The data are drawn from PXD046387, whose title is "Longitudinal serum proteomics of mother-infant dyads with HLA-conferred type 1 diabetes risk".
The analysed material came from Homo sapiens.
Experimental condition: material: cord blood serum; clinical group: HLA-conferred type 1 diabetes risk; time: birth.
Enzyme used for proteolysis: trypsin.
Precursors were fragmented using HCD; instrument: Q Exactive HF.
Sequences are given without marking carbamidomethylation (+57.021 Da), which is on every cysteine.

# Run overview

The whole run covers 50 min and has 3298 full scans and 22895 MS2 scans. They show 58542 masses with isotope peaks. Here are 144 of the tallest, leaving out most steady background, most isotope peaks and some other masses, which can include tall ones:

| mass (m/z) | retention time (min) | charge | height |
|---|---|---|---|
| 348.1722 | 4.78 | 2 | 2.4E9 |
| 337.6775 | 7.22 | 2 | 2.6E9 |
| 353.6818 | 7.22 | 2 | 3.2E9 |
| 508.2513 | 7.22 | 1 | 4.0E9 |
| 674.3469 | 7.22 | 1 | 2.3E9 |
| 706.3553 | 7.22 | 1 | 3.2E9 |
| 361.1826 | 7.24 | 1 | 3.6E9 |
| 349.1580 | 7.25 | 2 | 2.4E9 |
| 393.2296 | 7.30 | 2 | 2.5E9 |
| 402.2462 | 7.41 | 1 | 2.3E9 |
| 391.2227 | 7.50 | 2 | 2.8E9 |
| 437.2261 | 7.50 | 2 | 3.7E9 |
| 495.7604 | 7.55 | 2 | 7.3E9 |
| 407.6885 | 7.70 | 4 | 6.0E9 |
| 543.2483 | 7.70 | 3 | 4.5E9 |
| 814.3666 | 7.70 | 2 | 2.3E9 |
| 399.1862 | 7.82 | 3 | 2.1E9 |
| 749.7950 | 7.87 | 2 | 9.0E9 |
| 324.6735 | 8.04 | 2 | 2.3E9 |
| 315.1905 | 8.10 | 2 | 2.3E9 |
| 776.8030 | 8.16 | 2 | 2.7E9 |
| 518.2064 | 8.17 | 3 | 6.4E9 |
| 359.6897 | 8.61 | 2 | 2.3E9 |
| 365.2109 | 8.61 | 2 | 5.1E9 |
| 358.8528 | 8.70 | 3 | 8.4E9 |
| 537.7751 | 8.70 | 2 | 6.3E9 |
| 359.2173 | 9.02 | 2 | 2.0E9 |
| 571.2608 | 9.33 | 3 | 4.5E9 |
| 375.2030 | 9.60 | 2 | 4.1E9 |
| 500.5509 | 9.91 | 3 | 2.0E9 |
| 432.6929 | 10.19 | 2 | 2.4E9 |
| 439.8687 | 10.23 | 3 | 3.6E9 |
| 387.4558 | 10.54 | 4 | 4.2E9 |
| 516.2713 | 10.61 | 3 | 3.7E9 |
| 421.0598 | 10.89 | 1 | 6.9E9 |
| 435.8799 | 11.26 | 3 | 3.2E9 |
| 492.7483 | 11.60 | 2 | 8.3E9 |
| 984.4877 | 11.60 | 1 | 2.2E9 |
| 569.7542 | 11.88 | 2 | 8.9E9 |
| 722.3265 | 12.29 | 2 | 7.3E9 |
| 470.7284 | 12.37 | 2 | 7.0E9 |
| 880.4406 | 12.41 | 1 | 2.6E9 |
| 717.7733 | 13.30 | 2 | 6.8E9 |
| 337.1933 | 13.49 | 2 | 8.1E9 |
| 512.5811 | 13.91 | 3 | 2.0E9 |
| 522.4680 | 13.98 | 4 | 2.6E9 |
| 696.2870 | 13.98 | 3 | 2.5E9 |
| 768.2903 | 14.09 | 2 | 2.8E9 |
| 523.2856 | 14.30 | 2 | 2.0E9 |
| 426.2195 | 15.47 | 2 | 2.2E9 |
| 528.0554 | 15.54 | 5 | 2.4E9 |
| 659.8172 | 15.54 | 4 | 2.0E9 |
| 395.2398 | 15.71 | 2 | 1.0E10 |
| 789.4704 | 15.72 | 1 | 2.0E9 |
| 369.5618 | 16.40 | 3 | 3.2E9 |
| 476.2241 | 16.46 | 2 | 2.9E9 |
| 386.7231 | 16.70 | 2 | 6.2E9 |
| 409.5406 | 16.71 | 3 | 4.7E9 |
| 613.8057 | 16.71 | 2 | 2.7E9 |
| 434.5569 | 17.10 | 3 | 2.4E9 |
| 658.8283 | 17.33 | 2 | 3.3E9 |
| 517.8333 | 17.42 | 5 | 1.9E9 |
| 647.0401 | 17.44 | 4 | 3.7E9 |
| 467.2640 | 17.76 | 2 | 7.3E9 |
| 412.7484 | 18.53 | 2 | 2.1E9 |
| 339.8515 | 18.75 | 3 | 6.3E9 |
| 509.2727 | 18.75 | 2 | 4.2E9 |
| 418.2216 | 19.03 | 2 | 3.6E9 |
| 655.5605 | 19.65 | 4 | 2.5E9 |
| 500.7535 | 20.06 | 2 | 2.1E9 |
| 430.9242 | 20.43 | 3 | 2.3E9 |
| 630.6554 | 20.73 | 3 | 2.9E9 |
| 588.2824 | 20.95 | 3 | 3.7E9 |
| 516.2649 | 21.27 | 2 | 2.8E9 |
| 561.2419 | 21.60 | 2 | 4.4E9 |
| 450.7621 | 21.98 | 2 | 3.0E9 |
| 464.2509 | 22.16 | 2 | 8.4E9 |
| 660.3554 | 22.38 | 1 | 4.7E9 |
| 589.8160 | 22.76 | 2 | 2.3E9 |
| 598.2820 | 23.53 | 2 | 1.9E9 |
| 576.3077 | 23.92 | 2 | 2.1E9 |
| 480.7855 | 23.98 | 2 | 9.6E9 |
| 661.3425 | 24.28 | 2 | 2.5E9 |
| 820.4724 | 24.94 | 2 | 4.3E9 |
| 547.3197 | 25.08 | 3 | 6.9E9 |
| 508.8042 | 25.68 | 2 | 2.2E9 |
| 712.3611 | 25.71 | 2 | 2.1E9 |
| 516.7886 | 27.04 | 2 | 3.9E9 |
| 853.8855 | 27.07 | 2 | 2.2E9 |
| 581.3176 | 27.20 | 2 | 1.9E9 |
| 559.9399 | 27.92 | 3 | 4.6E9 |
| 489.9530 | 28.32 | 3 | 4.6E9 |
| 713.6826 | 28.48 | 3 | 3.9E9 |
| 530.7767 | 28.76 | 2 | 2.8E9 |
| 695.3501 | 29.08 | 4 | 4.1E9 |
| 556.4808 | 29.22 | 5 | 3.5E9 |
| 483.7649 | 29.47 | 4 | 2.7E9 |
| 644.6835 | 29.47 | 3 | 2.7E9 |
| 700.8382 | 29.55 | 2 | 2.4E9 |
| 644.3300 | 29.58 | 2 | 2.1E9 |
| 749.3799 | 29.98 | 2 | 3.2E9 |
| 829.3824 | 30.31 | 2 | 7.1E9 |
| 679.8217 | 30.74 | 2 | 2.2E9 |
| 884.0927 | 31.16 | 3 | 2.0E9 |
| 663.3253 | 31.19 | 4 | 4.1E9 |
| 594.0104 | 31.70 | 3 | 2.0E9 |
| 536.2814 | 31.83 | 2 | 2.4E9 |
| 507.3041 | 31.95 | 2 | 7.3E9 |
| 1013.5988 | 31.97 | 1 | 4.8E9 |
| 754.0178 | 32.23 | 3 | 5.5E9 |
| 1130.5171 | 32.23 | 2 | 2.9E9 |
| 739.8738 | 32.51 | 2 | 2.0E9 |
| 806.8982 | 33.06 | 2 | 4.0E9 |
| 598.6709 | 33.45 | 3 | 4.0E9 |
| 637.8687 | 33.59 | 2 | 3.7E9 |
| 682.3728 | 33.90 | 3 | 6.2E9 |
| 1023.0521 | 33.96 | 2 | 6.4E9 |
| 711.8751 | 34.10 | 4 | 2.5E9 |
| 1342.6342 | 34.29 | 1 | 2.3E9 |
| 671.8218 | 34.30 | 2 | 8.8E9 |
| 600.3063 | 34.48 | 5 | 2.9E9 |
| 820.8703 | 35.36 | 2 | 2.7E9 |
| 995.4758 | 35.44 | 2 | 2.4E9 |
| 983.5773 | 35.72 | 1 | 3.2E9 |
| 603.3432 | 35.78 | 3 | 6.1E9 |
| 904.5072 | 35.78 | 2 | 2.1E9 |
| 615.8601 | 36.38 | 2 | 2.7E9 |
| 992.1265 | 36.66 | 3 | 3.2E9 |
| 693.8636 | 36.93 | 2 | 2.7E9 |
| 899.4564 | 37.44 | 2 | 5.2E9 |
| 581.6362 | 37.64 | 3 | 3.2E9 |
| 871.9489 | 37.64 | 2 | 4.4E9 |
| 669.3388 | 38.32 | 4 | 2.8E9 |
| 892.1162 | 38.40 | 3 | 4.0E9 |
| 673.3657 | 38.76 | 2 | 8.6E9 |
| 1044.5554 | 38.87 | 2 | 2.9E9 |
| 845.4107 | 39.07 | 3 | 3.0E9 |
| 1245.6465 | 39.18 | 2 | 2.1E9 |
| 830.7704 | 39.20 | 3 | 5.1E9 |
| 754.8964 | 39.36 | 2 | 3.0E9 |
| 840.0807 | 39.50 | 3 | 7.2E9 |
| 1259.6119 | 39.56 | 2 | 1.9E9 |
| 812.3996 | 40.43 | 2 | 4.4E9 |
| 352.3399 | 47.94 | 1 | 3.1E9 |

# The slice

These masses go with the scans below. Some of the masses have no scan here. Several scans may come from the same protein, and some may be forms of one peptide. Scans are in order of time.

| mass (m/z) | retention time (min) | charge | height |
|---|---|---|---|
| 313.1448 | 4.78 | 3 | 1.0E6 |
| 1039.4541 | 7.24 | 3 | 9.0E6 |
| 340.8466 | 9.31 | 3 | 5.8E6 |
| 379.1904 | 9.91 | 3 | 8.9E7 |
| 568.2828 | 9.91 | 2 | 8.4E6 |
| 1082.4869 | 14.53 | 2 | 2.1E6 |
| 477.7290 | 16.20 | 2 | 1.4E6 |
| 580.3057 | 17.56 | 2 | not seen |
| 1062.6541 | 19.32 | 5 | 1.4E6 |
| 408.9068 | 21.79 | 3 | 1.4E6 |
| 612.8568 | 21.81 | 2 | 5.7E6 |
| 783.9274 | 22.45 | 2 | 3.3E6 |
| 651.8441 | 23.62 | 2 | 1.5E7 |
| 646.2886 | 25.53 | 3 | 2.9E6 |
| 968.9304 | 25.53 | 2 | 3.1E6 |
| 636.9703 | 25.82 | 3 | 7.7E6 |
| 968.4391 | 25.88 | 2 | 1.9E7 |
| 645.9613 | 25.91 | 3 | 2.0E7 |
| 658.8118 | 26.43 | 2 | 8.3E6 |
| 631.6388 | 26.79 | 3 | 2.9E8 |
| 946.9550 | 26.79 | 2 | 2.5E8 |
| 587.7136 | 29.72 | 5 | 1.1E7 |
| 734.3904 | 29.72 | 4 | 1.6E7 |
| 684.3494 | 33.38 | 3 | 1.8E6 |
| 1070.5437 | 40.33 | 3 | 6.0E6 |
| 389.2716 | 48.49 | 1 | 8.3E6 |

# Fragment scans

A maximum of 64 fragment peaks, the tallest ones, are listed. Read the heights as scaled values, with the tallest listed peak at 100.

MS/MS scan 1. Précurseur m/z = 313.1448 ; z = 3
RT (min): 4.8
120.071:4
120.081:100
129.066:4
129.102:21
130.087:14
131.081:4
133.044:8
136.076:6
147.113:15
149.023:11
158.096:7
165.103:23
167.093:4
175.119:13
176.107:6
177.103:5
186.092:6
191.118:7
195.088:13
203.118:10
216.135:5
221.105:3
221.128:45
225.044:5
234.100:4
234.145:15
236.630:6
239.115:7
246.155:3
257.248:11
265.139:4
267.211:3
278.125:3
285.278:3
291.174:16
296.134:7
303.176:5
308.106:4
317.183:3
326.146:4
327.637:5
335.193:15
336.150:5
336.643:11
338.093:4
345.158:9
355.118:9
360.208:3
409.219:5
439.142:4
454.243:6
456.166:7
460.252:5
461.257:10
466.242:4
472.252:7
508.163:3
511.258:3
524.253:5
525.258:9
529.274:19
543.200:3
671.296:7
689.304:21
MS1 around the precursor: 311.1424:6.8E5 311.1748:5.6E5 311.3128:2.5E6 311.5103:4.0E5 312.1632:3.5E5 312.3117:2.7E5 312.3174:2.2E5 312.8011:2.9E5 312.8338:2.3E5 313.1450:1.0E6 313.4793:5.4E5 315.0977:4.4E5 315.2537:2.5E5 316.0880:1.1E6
Explained peaks: 147.113 y1 | 234.145 y2 | 335.193 y3 | 472.252 y4 | 236.630 y4^2+ | 529.274 y5 | 265.139 y5^2+ | 689.304 y6 | 345.158 y6^2+ | 129.102 y1-18 | 130.087 y1-17 | 216.135 y2-18 | 317.183 y3-18 | 454.243 y4-18 | 511.258 y5-18 | 671.296 y6-18 | 336.150 y6-18^2+ | 336.643 y6-17^2+ | 221.128 a2 | 167.093 GH-28 internal | 195.088 GH internal | 221.105 HT-18 internal | 239.115 HT internal | 278.125 GHT-18 internal | 296.134 GHT internal | 308.106 FC internal | 326.146 HTS internal | 355.118 CGH internal | 456.166 CGHT internal | 120.081 immonium F | 133.044 immonium C(cam)
ID: TFCGHTSK 99%

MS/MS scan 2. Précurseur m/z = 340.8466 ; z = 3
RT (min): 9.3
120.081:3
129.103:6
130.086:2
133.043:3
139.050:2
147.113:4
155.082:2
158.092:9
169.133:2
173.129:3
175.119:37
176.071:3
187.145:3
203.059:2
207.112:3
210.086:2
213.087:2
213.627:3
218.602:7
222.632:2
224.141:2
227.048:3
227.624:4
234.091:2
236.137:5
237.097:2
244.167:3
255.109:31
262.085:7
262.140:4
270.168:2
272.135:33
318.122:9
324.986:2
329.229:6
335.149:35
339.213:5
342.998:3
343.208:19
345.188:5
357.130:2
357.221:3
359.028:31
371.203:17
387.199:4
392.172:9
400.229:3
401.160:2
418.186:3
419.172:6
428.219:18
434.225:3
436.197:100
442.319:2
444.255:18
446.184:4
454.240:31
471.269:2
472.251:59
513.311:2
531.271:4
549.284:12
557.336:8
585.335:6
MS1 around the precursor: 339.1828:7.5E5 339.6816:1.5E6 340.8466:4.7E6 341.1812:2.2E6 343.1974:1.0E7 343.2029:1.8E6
Explained peaks: 175.119 y1 | 335.149 y2 | 436.197 y3 | 218.602 y3^2+ | 549.284 y4 | 272.135 b2 | 371.203 b3 | 472.251 b4 | 585.335 b5 | 158.092 y1-17 | 318.122 y2-17 | 418.186 y3-18 | 419.172 y3-17 | 210.086 y3-17^2+ | 531.271 y4-18 | 255.109 b2-17 | 454.240 b4-18 | 227.624 b4-18^2+ | 343.208 a3 | 444.255 a4 | 557.336 a5 | 234.091 TC-28 internal | 262.085 TC internal | 339.213 RVT-18 internal | 357.221 RVT internal | 133.043 immonium C(cam)
ID: DRVTITCR 99%

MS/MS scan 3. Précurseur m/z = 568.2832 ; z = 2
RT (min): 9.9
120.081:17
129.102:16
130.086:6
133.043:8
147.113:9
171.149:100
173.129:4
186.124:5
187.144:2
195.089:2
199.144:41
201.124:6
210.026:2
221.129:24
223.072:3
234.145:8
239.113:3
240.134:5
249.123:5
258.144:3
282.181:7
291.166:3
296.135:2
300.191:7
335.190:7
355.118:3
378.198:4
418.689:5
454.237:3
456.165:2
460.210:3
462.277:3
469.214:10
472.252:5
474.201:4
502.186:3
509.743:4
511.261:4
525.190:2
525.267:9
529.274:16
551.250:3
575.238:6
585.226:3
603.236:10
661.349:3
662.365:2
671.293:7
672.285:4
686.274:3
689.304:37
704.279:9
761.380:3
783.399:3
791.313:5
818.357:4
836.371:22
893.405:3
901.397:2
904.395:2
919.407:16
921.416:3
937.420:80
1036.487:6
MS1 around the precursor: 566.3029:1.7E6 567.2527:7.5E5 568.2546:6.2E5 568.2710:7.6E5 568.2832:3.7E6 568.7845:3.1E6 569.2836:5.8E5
Against scan 1, the neutral mass is about 198.14 Da heavier. The peaks in common include scan 1's y1, y2, y3, y4, y5 and y6.
Explained peaks: 147.113 y1 | 234.145 y2 | 335.190 y3 | 472.252 y4 | 529.274 y5 | 689.304 y6 | 836.371 y7 | 418.689 y7^2+ | 937.420 y8 | 469.214 y8^2+ | 1036.487 y9 | 199.144 b2 | 300.191 b3 | 129.102 y1-18 | 130.086 y1-17 | 454.237 y4-18 | 511.261 y5-18 | 671.293 y6-18 | 818.357 y7-18 | 919.407 y8-18 | 460.210 y8-18^2+ | 509.743 y9-18^2+ | 282.181 b3-18 | 171.149 a2 | 173.129 VT-28 internal | 195.089 GH internal | 201.124 VT internal | 221.129 TF-28 internal | 239.113 HT internal | 249.123 TF internal | 296.135 GHT internal | 355.118 CGH internal | 456.165 CGHT internal | 502.186 FCGH internal | 120.081 immonium F | 133.043 immonium C(cam)
ID: VVTFCGHTSK 99%

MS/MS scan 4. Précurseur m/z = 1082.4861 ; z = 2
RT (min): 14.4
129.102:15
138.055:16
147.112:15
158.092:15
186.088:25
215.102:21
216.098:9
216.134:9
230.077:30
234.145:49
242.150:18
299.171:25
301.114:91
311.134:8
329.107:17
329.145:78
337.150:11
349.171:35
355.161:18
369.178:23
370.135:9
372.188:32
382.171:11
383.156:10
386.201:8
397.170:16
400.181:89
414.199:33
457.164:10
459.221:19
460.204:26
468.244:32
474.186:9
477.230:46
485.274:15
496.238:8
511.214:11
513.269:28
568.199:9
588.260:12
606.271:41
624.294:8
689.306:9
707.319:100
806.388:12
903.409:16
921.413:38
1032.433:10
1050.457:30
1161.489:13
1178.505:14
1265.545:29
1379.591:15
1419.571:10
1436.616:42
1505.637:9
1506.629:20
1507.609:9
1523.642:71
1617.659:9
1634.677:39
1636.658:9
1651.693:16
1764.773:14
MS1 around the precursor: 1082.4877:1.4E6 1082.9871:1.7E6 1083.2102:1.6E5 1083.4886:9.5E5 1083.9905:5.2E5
Explained peaks: 147.112 y1 | 234.145 y2 | 349.171 y3 | 477.230 y4 | 606.271 y5 | 707.319 y6 | 806.388 y7 | 921.413 y8 | 1050.457 y9 | 1178.505 y10 | 1265.545 y11 | 1379.591 y12 | 1436.616 y13 | 1523.642 y14 | 1651.693 y15 | 1764.773 y16 | 215.102 b2 | 329.145 b3 | 400.181 b4 | 513.269 b5 | 129.102 y1-18 | 216.134 y2-18 | 459.221 y4-18 | 460.204 y4-17 | 588.260 y5-18 | 689.306 y6-18 | 903.409 y8-18 | 1161.489 y10-17 | 1419.571 y13-17 | 1505.637 y14-18 | 1506.629 y14-17 | 1634.677 y15-17 | 311.134 b3-18 | 382.171 b4-18 | 383.156 b4-17 | 496.238 b5-17 | 624.294 b6-17 | 372.188 a4 | 485.274 a5 | 158.092 NA-28 internal | 186.088 NA internal | 216.098 QS internal | 230.077 DN internal | 242.150 LQ internal | 299.171 NAL internal | 301.114 DNA internal | 386.201 LQSG internal | 414.199 DNAL internal
ID: VDNALQSGNSQES[+27.9949]VTEQDSK 90%

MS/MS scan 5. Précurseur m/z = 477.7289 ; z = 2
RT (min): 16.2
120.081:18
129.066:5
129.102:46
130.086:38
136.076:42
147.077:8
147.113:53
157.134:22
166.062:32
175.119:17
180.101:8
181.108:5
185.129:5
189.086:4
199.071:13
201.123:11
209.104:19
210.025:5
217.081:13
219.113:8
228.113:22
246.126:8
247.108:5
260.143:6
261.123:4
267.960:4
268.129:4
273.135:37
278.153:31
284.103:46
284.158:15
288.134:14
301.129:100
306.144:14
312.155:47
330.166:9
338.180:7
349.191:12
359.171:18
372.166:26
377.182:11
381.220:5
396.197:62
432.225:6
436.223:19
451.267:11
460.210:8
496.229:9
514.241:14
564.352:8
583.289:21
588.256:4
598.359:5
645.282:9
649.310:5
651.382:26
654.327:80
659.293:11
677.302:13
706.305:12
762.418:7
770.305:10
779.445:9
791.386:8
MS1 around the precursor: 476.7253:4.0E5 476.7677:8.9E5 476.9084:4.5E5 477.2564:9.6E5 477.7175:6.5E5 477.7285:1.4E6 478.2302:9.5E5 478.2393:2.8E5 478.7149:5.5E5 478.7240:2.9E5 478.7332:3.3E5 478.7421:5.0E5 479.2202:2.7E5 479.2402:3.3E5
Explained peaks: 147.113 y1 | 278.153 y2 | 349.191 y3 | 436.223 y4 | 583.289 y5 | 654.327 y6 | 791.386 y7 | 396.197 y7^2+ | 301.129 b2 | 372.166 b3 | 677.302 b6 | 129.102 y1-18 | 130.086 y1-17 | 260.143 y2-18 | 261.123 y2-17 | 588.256 b5-18 | 659.293 b6-18 | 273.135 a2 | 649.310 a6 | 181.108 HA-28 internal | 209.104 HA internal | 219.113 AF internal | 288.134 AFS-18 internal | 306.144 AFS internal | 377.182 AFSA internal | 120.081 immonium F | 136.076 immonium Y
ID: YHAFSAMK 99%

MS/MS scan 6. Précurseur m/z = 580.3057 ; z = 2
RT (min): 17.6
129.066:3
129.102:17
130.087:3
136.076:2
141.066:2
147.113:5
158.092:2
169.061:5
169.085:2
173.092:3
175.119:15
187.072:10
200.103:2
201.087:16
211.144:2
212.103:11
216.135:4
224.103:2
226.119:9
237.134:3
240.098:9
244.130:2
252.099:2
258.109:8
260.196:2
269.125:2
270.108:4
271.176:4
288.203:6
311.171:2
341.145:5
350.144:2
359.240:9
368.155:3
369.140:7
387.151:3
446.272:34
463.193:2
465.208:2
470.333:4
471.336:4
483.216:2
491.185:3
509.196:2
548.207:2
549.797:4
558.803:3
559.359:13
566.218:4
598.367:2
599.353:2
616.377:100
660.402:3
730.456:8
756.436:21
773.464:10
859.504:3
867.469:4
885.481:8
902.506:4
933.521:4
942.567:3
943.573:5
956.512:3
Explained peaks: 175.119 y1 | 288.203 y2 | 359.240 y3 | 446.272 y4 | 559.359 y5 | 616.377 y6 | 773.464 y7 | 902.506 y8 | 187.072 b2 | 258.109 b3 | 387.151 b4 | 158.092 y1-17 | 271.176 y2-17 | 598.367 y6-18 | 599.353 y6-17 | 756.436 y7-17 | 885.481 y8-17 | 956.512 y9-17 | 169.061 b2-18 | 240.098 b3-18 | 369.140 b4-18 | 129.066 GA internal | 173.092 AE-28 internal | 201.087 AE internal
ID: EGAER[+0.9840]GLSAIR 90%

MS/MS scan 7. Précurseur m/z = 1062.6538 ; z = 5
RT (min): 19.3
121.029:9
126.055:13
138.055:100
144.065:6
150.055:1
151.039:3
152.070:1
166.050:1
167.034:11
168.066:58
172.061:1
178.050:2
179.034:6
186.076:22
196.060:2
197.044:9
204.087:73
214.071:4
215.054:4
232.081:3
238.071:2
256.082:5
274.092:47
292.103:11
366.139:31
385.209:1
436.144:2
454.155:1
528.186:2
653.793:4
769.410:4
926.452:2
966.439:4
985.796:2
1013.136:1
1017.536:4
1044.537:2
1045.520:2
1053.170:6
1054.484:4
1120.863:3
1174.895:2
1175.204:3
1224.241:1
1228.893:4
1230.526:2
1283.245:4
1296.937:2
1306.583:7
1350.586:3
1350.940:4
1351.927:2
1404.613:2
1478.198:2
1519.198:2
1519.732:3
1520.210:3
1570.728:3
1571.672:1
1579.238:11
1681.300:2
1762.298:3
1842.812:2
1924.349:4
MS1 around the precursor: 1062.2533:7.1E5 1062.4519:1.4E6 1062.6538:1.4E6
Explained peaks: none
ID: not identified

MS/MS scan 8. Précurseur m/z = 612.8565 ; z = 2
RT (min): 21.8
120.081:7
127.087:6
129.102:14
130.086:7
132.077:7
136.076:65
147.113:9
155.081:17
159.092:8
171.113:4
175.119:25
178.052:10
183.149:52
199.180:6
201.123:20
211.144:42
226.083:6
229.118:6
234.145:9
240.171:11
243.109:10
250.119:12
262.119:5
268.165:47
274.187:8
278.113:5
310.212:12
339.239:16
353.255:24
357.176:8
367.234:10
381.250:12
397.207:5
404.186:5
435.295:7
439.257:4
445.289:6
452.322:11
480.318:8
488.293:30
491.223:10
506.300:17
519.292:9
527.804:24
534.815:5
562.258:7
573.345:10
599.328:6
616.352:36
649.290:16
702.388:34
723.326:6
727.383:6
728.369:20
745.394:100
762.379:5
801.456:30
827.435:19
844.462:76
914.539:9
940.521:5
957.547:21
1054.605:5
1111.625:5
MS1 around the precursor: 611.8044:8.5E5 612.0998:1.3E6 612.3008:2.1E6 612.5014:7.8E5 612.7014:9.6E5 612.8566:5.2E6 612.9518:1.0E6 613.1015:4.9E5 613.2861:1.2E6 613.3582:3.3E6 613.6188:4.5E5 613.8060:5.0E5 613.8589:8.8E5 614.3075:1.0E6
Explained peaks: 175.119 y1 | 274.187 y2 | 488.293 y4 | 616.352 y5 | 745.394 y6 | 844.462 y7 | 957.547 y8 | 1054.605 y9 | 527.804 y9^2+ | 1111.625 y10 | 171.113 b2 | 268.165 b3 | 381.250 b4 | 480.318 b5 | 599.328 y5-17 | 727.383 y6-18 | 728.369 y6-17 | 827.435 y7-17 | 940.521 y8-17 | 519.292 y9-17^2+ | 240.171 a3 | 353.255 a4 | 452.322 a5 | 127.087 GP-28 internal | 155.081 GP internal | 183.149 PL-28 internal | 201.123 VE-28 internal | 211.144 PL internal | 229.118 VE internal | 310.212 PLV internal | 357.176 VEQ internal | 367.234 GPLV internal | 439.257 PLVE internal
ID: LGPLVEQGR[+0.9840]VR 90%

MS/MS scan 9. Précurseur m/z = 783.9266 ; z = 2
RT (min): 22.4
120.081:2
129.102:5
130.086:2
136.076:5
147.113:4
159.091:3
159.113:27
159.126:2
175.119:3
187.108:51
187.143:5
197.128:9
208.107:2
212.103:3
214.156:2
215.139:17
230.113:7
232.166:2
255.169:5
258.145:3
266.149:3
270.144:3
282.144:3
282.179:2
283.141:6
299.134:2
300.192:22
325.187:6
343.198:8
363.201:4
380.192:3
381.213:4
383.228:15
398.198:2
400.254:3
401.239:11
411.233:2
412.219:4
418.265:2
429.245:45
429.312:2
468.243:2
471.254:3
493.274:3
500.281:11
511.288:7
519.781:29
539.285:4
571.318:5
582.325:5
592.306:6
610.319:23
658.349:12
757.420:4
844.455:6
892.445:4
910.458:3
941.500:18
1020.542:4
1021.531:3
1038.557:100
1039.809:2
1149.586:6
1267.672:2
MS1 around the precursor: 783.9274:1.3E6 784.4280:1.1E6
Explained peaks: 147.113 y1 | 429.245 y4 | 500.281 y5 | 571.318 y6 | 658.349 y7 | 757.420 y8 | 844.455 y9 | 941.500 y10 | 471.254 y10^2+ | 1038.557 y11 | 519.781 y11^2+ | 1267.672 y13 | 187.108 b2 | 300.192 b3 | 401.239 b4 | 129.102 y1-18 | 130.086 y1-17 | 258.145 y2-17 | 411.233 y4-18 | 412.219 y4-17 | 1020.542 y11-18 | 1021.531 y11-17 | 1149.586 y12-17 | 282.179 b3-18 | 383.228 b4-18 | 511.288 b5-18 | 159.113 a2 | 187.143 LT-28 internal | 197.128 LT-18 internal | 212.103 TQ-18 internal | 215.139 LT internal | 230.113 TQ internal | 282.144 PPS internal | 283.141 PGQ internal | 325.187 LTQ-18 internal | 343.198 LTQ internal | 381.213 PPSV internal | 468.243 PPSVS internal | 539.285 PPSVSA internal
ID: SVLTQPPSVSAAPGQK 99%

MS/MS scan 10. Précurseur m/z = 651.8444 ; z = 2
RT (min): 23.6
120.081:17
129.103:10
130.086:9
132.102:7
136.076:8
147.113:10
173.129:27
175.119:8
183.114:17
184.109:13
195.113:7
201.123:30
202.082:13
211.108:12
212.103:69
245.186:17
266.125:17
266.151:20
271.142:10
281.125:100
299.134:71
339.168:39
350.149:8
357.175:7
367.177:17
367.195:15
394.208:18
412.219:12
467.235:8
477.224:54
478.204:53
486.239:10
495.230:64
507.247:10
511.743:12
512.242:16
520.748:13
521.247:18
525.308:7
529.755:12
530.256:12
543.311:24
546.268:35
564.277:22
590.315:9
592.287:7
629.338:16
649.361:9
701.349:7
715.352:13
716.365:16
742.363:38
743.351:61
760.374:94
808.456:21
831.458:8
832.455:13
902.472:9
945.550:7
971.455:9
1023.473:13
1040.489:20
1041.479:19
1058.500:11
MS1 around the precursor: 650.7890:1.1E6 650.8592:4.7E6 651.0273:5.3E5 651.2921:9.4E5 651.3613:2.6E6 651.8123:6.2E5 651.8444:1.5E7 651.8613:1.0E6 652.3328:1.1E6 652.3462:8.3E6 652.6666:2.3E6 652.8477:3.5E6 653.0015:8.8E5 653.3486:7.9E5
Explained peaks: 132.102 y1 | 245.186 y2 | 543.311 y5 | 808.456 y8 | 367.177 b3 | 495.230 b4 | 592.287 b5 | 760.374 b7 | 486.239 b9^2+ | 1058.500 b10 | 529.755 b10^2+ | 525.308 y5-18 | 212.103 b2-18 | 350.149 b3-17 | 477.224 b4-18 | 478.204 b4-17 | 742.363 b7-18 | 743.351 b7-17 | 1040.489 b10-18 | 1041.479 b10-17 | 520.748 b10-18^2+ | 521.247 b10-17^2+ | 467.235 a4 | 173.129 SL-28 internal | 183.114 SL-18 internal | 195.113 PP internal | 201.123 SL internal | 202.082 NS internal | 266.125 HQ internal | 266.151 PPA internal | 281.125 PNS-18 internal | 299.134 PNS internal | 394.208 QPPA internal | 412.219 PNSL internal | 564.277 PPAPNS internal | 530.256 b10^2+ 13C
ID: QTHQPPAPNSLI 99%

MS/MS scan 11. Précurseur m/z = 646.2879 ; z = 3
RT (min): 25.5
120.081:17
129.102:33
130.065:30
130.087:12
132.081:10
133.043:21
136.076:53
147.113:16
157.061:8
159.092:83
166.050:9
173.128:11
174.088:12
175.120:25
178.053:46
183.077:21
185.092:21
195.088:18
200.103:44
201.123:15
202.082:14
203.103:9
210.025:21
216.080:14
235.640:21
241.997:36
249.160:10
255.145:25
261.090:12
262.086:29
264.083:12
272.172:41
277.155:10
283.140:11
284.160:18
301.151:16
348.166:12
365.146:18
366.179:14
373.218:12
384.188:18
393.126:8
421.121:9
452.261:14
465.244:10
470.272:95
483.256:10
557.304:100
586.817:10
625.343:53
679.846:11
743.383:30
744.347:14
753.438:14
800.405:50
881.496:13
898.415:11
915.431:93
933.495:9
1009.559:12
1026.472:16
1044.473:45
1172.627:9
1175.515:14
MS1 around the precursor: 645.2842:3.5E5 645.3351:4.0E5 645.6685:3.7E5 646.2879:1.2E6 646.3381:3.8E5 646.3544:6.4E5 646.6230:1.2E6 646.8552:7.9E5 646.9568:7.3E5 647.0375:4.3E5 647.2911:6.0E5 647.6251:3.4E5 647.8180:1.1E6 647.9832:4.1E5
Explained peaks: 175.120 y1 | 272.172 y2 | 373.218 y3 | 470.272 y4 | 235.640 y4^2+ | 557.304 y5 | 743.383 y6 | 800.405 y7 | 915.431 y8 | 1044.473 y9 | 1175.515 y10 | 200.103 b2 | 301.151 b3 | 255.145 y2-17 | 452.261 y4-18 | 1026.472 y9-18 | 183.077 b2-17 | 283.140 b3-18 | 384.188 b4-18 | 483.256 b5-18 | 173.128 TV-28 internal | 185.092 SP internal | 201.123 TV internal | 203.103 TT internal | 261.090 ME internal | 262.086 TC internal | 393.126 TCM internal | 421.121 CME internal | 133.043 immonium C(cam) | 159.092 immonium W
ID: AQTTVTCMEN[+0.9840]GWSPTPR 99%

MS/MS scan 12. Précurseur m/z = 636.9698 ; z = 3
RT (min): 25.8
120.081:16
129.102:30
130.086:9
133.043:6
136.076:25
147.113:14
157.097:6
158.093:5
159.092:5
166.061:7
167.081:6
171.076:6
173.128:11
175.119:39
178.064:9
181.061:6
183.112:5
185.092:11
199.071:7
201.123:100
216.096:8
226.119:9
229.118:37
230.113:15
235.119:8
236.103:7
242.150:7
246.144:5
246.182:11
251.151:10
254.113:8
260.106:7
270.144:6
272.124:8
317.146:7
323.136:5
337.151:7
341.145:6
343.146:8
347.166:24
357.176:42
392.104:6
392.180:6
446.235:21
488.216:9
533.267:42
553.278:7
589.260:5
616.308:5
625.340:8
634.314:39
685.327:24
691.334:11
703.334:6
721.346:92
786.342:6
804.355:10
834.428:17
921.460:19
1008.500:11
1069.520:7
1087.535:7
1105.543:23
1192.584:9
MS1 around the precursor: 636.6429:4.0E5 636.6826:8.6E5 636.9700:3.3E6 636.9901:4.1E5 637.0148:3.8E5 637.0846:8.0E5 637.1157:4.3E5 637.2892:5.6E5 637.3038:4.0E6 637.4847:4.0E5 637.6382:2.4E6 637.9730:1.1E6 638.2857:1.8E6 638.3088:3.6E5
Explained peaks: none
ID: none found

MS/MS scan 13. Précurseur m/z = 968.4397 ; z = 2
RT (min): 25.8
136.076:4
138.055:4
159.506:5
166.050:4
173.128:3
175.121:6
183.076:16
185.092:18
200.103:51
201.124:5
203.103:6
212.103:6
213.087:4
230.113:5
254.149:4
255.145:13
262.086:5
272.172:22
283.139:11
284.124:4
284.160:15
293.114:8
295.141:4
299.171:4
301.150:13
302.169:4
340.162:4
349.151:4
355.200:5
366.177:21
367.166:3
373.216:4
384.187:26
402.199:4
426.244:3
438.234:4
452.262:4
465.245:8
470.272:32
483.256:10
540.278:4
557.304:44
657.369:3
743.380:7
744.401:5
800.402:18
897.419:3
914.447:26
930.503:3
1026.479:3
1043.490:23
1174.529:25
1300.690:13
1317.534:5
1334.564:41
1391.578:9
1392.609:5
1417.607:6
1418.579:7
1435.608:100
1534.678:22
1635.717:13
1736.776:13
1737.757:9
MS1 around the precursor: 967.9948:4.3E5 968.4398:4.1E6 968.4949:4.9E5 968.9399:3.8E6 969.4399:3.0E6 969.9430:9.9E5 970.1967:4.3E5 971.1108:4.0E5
Against scan 11, the neutral mass is about 0.98 Da lighter. Shared peaks include scan 11's b3, y1, y2, y3, y4, y5, y6 and y7. Shifted by that mass: scan 11's y8 to 914.447, y9 to 1043.490, y10 to 1174.529.
Explained peaks: 175.121 y1 | 272.172 y2 | 373.216 y3 | 470.272 y4 | 557.304 y5 | 743.380 y6 | 800.402 y7 | 914.447 y8 | 1043.490 y9 | 1174.529 y10 | 1334.564 y11 | 1435.608 y12 | 1534.678 y13 | 1635.717 y14 | 1736.776 y15 | 200.103 b2 | 301.150 b3 | 402.199 b4 | 255.145 y2-17 | 452.262 y4-18 | 540.278 y5-17 | 897.419 y8-17 | 1317.534 y11-17 | 1417.607 y12-18 | 1418.579 y12-17 | 183.076 b2-17 | 283.139 b3-18 | 284.124 b3-17 | 384.187 b4-18 | 483.256 b5-18 | 173.128 TV-28 internal | 185.092 SP internal | 201.124 TV internal | 203.103 TT internal | 212.103 QT-18 internal | 230.113 QT internal | 262.086 TC internal | 284.160 TTV-18 internal | 302.169 TTV internal
ID: AQTTVTCMENGWSPTPR 99%

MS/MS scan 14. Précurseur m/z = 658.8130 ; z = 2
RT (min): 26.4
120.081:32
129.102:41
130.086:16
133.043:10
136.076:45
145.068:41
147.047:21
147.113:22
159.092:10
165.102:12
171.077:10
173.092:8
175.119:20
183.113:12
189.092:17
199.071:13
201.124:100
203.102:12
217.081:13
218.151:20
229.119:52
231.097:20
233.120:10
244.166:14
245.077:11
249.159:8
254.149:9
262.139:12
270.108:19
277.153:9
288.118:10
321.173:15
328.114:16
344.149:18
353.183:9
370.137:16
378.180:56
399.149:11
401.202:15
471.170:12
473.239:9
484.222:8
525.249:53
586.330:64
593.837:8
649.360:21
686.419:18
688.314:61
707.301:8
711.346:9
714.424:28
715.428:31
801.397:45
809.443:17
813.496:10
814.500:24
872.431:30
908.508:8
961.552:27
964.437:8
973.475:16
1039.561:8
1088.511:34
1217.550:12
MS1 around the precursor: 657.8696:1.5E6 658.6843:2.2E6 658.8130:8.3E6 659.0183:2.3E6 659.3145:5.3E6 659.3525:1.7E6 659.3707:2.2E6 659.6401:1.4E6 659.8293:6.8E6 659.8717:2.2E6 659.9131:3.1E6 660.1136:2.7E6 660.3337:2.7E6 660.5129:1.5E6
Explained peaks: 147.113 y1 | 218.151 y2 | 707.301 y6 | 964.437 y9 | 353.183 b4 | 129.102 y1-18 | 130.086 y1-17 | 201.124 y2-17 | 254.149 a3 | 133.043 immonium C(cam)
ID: Q[-17.0265]LGAGSIEECAAK 30%; alternatively something unlisted 70%

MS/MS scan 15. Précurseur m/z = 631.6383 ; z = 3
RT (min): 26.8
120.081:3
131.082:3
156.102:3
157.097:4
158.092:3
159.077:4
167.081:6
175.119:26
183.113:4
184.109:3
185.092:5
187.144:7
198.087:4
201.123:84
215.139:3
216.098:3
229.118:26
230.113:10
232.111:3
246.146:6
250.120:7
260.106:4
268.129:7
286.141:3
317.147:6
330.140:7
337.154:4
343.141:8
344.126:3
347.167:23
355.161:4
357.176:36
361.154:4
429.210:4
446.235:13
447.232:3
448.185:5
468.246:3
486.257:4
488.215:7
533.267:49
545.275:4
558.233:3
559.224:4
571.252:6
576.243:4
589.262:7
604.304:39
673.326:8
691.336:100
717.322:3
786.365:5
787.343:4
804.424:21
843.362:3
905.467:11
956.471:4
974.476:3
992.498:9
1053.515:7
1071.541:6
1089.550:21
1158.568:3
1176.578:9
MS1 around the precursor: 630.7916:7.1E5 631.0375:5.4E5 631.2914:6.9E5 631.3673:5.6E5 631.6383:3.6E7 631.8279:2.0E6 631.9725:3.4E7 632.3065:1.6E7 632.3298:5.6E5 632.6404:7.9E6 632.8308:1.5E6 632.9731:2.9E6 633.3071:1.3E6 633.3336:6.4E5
Explained peaks: 175.119 y1 | 347.167 y3 | 446.235 y4 | 533.267 y5 | 604.304 y6 | 691.336 y7 | 804.424 y8 | 905.467 y9 | 992.498 y10 | 1089.550 y11 | 545.275 y11^2+ | 1176.578 y12 | 229.118 b2 | 357.176 b3 | 488.215 b4 | 589.262 b5 | 717.322 b6 | 158.092 y1-17 | 330.140 y3-17 | 429.210 y4-17 | 673.326 y7-18 | 1071.541 y11-18 | 1158.568 y12-18 | 571.252 b5-18 | 201.123 a2 | 131.082 SA-28 internal | 157.097 VG internal | 159.077 SA internal | 167.081 SP-18 internal | 185.092 SP internal | 187.144 TL-28 internal | 198.087 QS-18 internal | 215.139 TL internal | 216.098 QS internal | 230.113 TQ internal | 232.111 QM-28 internal | 260.106 QM internal | 268.129 PST-18 internal | 286.141 PST internal | 317.147 TQS internal | 343.141 QMT-18 internal | 361.154 QMT internal | 448.185 MTQS internal | 486.257 PSTLS internal
ID: DIQMTQSPSTLSASVGDR 99%

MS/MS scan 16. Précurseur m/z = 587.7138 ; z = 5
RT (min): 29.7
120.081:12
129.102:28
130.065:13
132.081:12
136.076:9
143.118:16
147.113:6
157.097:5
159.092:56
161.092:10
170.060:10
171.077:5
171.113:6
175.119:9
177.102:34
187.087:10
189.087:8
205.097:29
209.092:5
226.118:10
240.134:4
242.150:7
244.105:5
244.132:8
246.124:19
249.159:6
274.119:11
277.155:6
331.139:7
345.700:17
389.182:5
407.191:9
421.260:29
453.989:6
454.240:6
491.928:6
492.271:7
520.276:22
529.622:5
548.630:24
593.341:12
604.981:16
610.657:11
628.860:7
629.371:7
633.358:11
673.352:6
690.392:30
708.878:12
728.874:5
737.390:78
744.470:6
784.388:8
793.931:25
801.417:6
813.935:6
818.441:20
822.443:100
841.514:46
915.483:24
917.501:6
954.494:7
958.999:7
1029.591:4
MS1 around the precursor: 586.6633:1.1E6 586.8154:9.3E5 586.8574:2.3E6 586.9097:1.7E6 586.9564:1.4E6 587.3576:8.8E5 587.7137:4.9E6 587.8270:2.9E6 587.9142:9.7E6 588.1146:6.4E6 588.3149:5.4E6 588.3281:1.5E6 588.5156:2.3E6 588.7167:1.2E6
Explained peaks: 175.119 y1 | 593.341 y5 | 690.392 y6 | 345.700 y6^2+ | 1029.591 y9 | 628.860 y11^2+ | 708.878 y12^2+ | 737.390 y13^2+ | 491.928 y13^3+ | 793.931 y14^2+ | 529.622 y14^3+ | 822.443 y15^2+ | 548.630 y15^3+ | 915.483 y16^2+ | 610.657 y16^3+ | 958.999 y17^2+ | 673.352 y18^3+ | 244.132 b2 | 407.191 b3 | 520.276 b4 | 633.358 b5 | 818.441 b7 | 917.501 b8 | 728.874 y13-17^2+ | 813.935 y15-17^2+ | 226.118 b2-18 | 389.182 b3-18 | 801.417 b7-17 | 129.102 GV-28 internal | 143.118 GL-28 internal | 157.097 GV internal | 161.092 TS-28 internal | 171.077 TS-18 internal | 171.113 GL internal | 189.087 TS internal | 242.150 LQ internal | 244.105 WG internal | 246.124 SW-28 internal | 249.159 YI-28 internal | 274.119 SW internal | 277.155 YI internal | 331.139 SWG internal | 136.076 immonium Y | 159.092 immonium W
ID: DKYILQGVTSWGLGCARPNKPGVYVR 99%

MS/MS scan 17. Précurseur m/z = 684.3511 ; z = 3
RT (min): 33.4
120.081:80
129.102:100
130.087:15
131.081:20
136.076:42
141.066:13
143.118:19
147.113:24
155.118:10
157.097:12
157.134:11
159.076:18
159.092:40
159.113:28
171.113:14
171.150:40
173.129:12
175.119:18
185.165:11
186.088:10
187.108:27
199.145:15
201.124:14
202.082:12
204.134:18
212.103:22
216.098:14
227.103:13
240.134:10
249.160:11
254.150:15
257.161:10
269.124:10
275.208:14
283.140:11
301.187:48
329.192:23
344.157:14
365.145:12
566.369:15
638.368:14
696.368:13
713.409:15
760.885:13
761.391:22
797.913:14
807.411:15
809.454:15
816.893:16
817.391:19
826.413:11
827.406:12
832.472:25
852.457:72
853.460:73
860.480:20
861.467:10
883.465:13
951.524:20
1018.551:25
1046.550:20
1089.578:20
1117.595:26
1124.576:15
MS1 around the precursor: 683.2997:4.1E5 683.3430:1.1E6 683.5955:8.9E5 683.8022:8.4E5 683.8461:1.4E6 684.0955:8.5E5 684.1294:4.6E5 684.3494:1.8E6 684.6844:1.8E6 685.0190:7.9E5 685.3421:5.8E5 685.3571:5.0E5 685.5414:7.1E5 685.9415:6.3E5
Explained peaks: 147.113 y1 | 204.134 y2 | 301.187 y3 | 832.472 y7 | 1018.551 y8 | 1089.578 y9 | 797.913 y13^2+ | 159.076 b2 | 344.157 b4 | 129.102 y1-18 | 130.087 y1-17 | 187.108 y2-17 | 141.066 b2-18 | 269.124 b3-18 | 131.081 a2 | 120.081 immonium F | 136.076 immonium Y | 159.092 immonium W
ID: ASQGIS[+27.9949]NYLAWFQQKPGK 80%; alternatively something unlisted 20%

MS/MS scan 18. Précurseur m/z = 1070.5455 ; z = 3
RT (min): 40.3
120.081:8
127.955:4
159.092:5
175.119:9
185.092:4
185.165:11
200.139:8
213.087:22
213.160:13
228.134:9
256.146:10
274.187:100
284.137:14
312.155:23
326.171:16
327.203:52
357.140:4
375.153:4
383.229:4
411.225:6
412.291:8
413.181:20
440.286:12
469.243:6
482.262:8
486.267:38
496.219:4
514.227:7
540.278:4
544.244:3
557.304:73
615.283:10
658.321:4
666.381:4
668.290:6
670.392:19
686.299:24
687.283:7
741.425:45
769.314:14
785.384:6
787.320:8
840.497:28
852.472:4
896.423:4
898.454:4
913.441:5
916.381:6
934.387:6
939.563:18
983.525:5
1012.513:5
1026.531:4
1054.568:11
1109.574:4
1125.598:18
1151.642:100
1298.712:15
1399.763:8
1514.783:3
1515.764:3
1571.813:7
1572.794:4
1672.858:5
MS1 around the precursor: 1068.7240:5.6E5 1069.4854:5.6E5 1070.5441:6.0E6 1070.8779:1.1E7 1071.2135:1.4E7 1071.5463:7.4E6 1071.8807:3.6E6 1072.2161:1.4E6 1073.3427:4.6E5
Explained peaks: 175.119 y1 | 274.187 y2 | 486.267 y4 | 557.304 y5 | 670.392 y6 | 741.425 y7 | 840.497 y8 | 939.563 y9 | 1151.642 y11 | 1298.712 y12 | 1399.763 y13 | 1514.783 y14 | 1571.813 y15 | 1672.858 y16 | 213.160 b2 | 327.203 b3 | 440.286 b4 | 983.525 b9 | 1054.568 b10 | 1125.598 b11 | 469.243 y4-17 | 540.278 y5-17 | 185.165 a2 | 412.291 a4 | 185.092 PD-28 internal | 200.139 IN-28 internal | 213.087 PD internal | 228.134 IN internal | 312.155 PDV internal | 326.171 PLD internal | 375.153 TGDT internal | 411.225 PDVV internal | 413.181 PWE internal | 482.262 PDVVA internal | 514.227 PWET internal | 544.244 PLDSM internal | 615.283 PLDSMA internal | 120.081 immonium F | 159.092 immonium W
ID: VINLPLDSMAAPWETGDTFPDVVAIAPDVR 99%

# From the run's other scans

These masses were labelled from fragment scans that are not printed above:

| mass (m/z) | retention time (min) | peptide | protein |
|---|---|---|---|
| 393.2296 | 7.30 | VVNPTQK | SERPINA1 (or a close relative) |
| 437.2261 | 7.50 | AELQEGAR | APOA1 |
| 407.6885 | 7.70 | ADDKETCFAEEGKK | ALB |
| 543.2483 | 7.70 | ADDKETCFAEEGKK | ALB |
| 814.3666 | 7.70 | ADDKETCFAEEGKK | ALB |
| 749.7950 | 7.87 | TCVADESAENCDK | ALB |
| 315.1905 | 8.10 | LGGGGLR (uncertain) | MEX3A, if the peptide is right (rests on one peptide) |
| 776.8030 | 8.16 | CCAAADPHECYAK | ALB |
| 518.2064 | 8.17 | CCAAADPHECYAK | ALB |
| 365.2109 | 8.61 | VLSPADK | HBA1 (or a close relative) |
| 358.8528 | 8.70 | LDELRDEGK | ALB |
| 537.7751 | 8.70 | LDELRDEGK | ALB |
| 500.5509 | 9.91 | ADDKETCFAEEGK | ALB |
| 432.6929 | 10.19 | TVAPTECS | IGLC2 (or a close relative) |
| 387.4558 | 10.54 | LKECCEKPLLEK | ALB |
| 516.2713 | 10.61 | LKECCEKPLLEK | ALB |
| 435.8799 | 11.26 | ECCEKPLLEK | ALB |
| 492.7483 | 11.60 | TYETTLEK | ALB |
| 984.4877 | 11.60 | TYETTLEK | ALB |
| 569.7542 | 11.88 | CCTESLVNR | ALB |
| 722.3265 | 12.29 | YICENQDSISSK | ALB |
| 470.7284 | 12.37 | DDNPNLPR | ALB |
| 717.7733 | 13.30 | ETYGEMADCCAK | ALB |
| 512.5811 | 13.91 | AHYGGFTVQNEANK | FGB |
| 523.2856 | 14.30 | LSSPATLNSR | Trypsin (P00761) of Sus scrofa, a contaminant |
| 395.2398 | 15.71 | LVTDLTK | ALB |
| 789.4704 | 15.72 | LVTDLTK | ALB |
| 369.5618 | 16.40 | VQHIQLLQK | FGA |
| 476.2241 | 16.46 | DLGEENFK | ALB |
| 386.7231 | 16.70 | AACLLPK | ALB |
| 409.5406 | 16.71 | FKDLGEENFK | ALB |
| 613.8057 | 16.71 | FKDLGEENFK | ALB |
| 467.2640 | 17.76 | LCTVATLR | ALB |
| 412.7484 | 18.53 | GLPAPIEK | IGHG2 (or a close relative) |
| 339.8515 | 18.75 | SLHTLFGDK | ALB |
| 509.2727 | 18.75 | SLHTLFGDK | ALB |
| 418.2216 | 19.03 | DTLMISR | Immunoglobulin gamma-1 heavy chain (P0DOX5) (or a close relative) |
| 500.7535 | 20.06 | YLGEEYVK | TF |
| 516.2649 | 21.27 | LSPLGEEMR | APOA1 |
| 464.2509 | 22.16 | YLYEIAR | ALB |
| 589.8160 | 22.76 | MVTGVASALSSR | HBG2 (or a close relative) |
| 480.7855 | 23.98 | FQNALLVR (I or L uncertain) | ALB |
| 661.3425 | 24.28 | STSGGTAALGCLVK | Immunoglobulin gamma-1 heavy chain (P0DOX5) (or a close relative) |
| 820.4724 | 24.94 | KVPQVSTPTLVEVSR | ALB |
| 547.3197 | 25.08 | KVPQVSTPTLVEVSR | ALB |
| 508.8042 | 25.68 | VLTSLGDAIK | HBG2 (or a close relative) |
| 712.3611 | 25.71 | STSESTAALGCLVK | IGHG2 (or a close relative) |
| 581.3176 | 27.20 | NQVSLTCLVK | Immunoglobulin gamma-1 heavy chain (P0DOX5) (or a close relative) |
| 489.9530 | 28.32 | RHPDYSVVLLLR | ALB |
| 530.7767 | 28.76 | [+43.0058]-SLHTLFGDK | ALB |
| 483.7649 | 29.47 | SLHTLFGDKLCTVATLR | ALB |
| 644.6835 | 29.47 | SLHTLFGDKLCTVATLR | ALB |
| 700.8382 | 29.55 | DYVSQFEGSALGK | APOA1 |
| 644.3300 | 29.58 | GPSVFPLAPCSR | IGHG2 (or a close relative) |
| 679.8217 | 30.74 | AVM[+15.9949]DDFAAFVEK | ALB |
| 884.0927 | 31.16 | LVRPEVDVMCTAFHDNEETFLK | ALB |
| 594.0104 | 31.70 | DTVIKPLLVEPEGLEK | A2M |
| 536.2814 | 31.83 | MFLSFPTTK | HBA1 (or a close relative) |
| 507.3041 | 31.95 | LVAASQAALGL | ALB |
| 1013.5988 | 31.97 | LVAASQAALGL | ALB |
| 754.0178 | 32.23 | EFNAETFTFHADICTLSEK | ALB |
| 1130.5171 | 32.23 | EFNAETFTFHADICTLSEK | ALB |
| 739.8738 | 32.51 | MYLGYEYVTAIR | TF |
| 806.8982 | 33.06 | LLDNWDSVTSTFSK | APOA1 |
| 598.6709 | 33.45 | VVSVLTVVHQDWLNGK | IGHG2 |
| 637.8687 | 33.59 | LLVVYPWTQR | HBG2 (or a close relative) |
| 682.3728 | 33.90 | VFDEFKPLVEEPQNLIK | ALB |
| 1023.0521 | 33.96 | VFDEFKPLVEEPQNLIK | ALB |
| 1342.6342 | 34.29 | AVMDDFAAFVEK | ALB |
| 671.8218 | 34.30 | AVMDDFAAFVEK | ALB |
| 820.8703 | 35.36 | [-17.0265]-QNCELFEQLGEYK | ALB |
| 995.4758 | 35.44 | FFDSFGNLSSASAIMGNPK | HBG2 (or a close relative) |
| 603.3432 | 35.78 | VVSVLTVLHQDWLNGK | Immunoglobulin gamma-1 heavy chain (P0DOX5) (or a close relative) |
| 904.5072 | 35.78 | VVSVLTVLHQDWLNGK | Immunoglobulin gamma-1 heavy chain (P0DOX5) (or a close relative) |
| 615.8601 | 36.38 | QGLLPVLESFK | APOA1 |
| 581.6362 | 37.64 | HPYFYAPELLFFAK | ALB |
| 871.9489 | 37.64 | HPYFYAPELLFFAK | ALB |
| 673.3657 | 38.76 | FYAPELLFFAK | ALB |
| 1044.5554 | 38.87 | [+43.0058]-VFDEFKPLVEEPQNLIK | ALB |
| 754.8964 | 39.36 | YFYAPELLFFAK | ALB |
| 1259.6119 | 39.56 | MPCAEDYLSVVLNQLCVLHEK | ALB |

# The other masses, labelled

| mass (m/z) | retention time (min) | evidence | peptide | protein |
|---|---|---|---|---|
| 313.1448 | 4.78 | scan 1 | TFCGHTSK | C1QC |
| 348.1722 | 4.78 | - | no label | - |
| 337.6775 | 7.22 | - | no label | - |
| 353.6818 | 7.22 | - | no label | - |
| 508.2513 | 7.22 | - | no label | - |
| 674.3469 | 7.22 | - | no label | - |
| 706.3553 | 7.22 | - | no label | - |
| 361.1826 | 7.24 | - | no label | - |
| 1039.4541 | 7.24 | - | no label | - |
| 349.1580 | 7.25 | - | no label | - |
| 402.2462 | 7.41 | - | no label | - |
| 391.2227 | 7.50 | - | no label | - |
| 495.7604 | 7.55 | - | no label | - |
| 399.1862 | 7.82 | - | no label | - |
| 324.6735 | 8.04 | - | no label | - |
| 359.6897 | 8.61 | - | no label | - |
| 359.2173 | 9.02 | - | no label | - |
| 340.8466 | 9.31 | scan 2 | DRVTITCR | Immunoglobulin kappa light chain (P0DOX7) (or a close relative) |
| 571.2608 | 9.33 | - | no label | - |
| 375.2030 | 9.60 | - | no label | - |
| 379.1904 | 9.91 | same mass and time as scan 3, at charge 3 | VVTFCGHTSK | C1QC |
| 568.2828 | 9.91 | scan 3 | VVTFCGHTSK | C1QC |
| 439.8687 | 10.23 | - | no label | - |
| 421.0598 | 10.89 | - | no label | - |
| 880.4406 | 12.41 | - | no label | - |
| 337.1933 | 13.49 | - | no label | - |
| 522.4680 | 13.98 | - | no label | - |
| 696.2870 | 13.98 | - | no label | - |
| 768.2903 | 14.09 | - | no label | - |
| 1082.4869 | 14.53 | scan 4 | VDNALQSGNSQES[+27.9949]VTEQDSK | Immunoglobulin kappa light chain (P0DOX7) (or a close relative) |
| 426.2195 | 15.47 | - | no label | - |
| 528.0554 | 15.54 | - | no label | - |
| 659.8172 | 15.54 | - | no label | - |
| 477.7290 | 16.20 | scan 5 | YHAFSAMK | SERPING1 |
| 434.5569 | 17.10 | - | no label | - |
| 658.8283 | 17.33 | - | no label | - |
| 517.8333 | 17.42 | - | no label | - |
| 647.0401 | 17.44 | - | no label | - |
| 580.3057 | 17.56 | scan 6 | EGAER[+0.9840]GLSAIR | APOE |
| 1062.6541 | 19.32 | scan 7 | no label | - |
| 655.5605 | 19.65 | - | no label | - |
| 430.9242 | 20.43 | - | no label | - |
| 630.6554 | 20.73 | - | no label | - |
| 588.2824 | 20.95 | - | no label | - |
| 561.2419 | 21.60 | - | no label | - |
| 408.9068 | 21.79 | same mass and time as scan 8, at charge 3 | LGPLVEQGR[+0.9840]VR | APOE |
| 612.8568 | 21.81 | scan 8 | LGPLVEQGR[+0.9840]VR | APOE |
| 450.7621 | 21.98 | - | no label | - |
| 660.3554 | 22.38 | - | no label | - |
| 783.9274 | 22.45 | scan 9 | SVLTQPPSVSAAPGQK | IGLV1-51 |
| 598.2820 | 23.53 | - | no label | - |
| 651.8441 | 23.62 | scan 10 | QTHQPPAPNSLI | C1QC |
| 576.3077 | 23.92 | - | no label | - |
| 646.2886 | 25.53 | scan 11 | AQTTVTCMEN[+0.9840]GWSPTPR | CFH |
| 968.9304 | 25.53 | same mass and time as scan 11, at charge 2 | AQTTVTCMEN[+0.9840]GWSPTPR | CFH |
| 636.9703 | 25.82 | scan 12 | no label | - |
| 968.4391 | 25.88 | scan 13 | AQTTVTCMENGWSPTPR | CFH |
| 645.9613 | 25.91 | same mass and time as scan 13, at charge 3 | AQTTVTCMENGWSPTPR | CFH |
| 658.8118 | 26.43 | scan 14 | Q[-17.0265]LGAGSIEECAAK (only a guess) | PLG, if the peptide is right |
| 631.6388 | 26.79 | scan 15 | DIQMTQSPSTLSASVGDR | Immunoglobulin kappa light chain (P0DOX7) (or a close relative) |
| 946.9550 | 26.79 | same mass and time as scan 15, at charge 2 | DIQMTQSPSTLSASVGDR | Immunoglobulin kappa light chain (P0DOX7) (or a close relative) |
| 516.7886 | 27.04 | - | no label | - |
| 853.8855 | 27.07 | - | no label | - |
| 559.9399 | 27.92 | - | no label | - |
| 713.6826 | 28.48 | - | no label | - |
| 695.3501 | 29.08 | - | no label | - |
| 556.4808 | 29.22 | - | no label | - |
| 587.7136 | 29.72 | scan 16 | DKYILQGVTSWGLGCARPNKPGVYVR | PLG |
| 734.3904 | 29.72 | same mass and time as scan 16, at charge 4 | DKYILQGVTSWGLGCARPNKPGVYVR | PLG |
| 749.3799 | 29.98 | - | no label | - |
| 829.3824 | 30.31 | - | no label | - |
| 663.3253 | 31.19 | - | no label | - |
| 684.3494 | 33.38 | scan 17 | ASQGIS[+27.9949]NYLAWFQQKPGK (uncertain) | IGKV1-16, if the peptide is right |
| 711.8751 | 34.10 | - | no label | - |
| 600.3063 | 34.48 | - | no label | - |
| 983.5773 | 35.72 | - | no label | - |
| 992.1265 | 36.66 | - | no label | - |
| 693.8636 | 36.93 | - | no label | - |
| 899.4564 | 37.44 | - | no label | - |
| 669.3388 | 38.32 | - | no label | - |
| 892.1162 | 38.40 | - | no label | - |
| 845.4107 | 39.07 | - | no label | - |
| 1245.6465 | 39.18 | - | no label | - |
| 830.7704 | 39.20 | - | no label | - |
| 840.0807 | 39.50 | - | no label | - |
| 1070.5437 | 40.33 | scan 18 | VINLPLDSMAAPWETGDTFPDVVAIAPDVR | PGLYRP2 |
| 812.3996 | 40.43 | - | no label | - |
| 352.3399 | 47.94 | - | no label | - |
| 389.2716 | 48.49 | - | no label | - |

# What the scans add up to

- Scans 1, 3 and 10: 3 peptides of Complement C1q subcomponent subunit C (C1QC, P02747). These scans cover residues 127-138 and 189-198 of its 245 residues.
- Scans 2, 4 and 15: 3 peptides of Immunoglobulin kappa light chain (P0DOX7). These scans cover residues 1-24 and 150-169 of its 214 residues. Each could also come from a close relative.
- Scans 6 and 8: 2 peptides of Apolipoprotein E (APOE, P02649). These scans cover residues 186-196 and 199-209 of its 317 residues.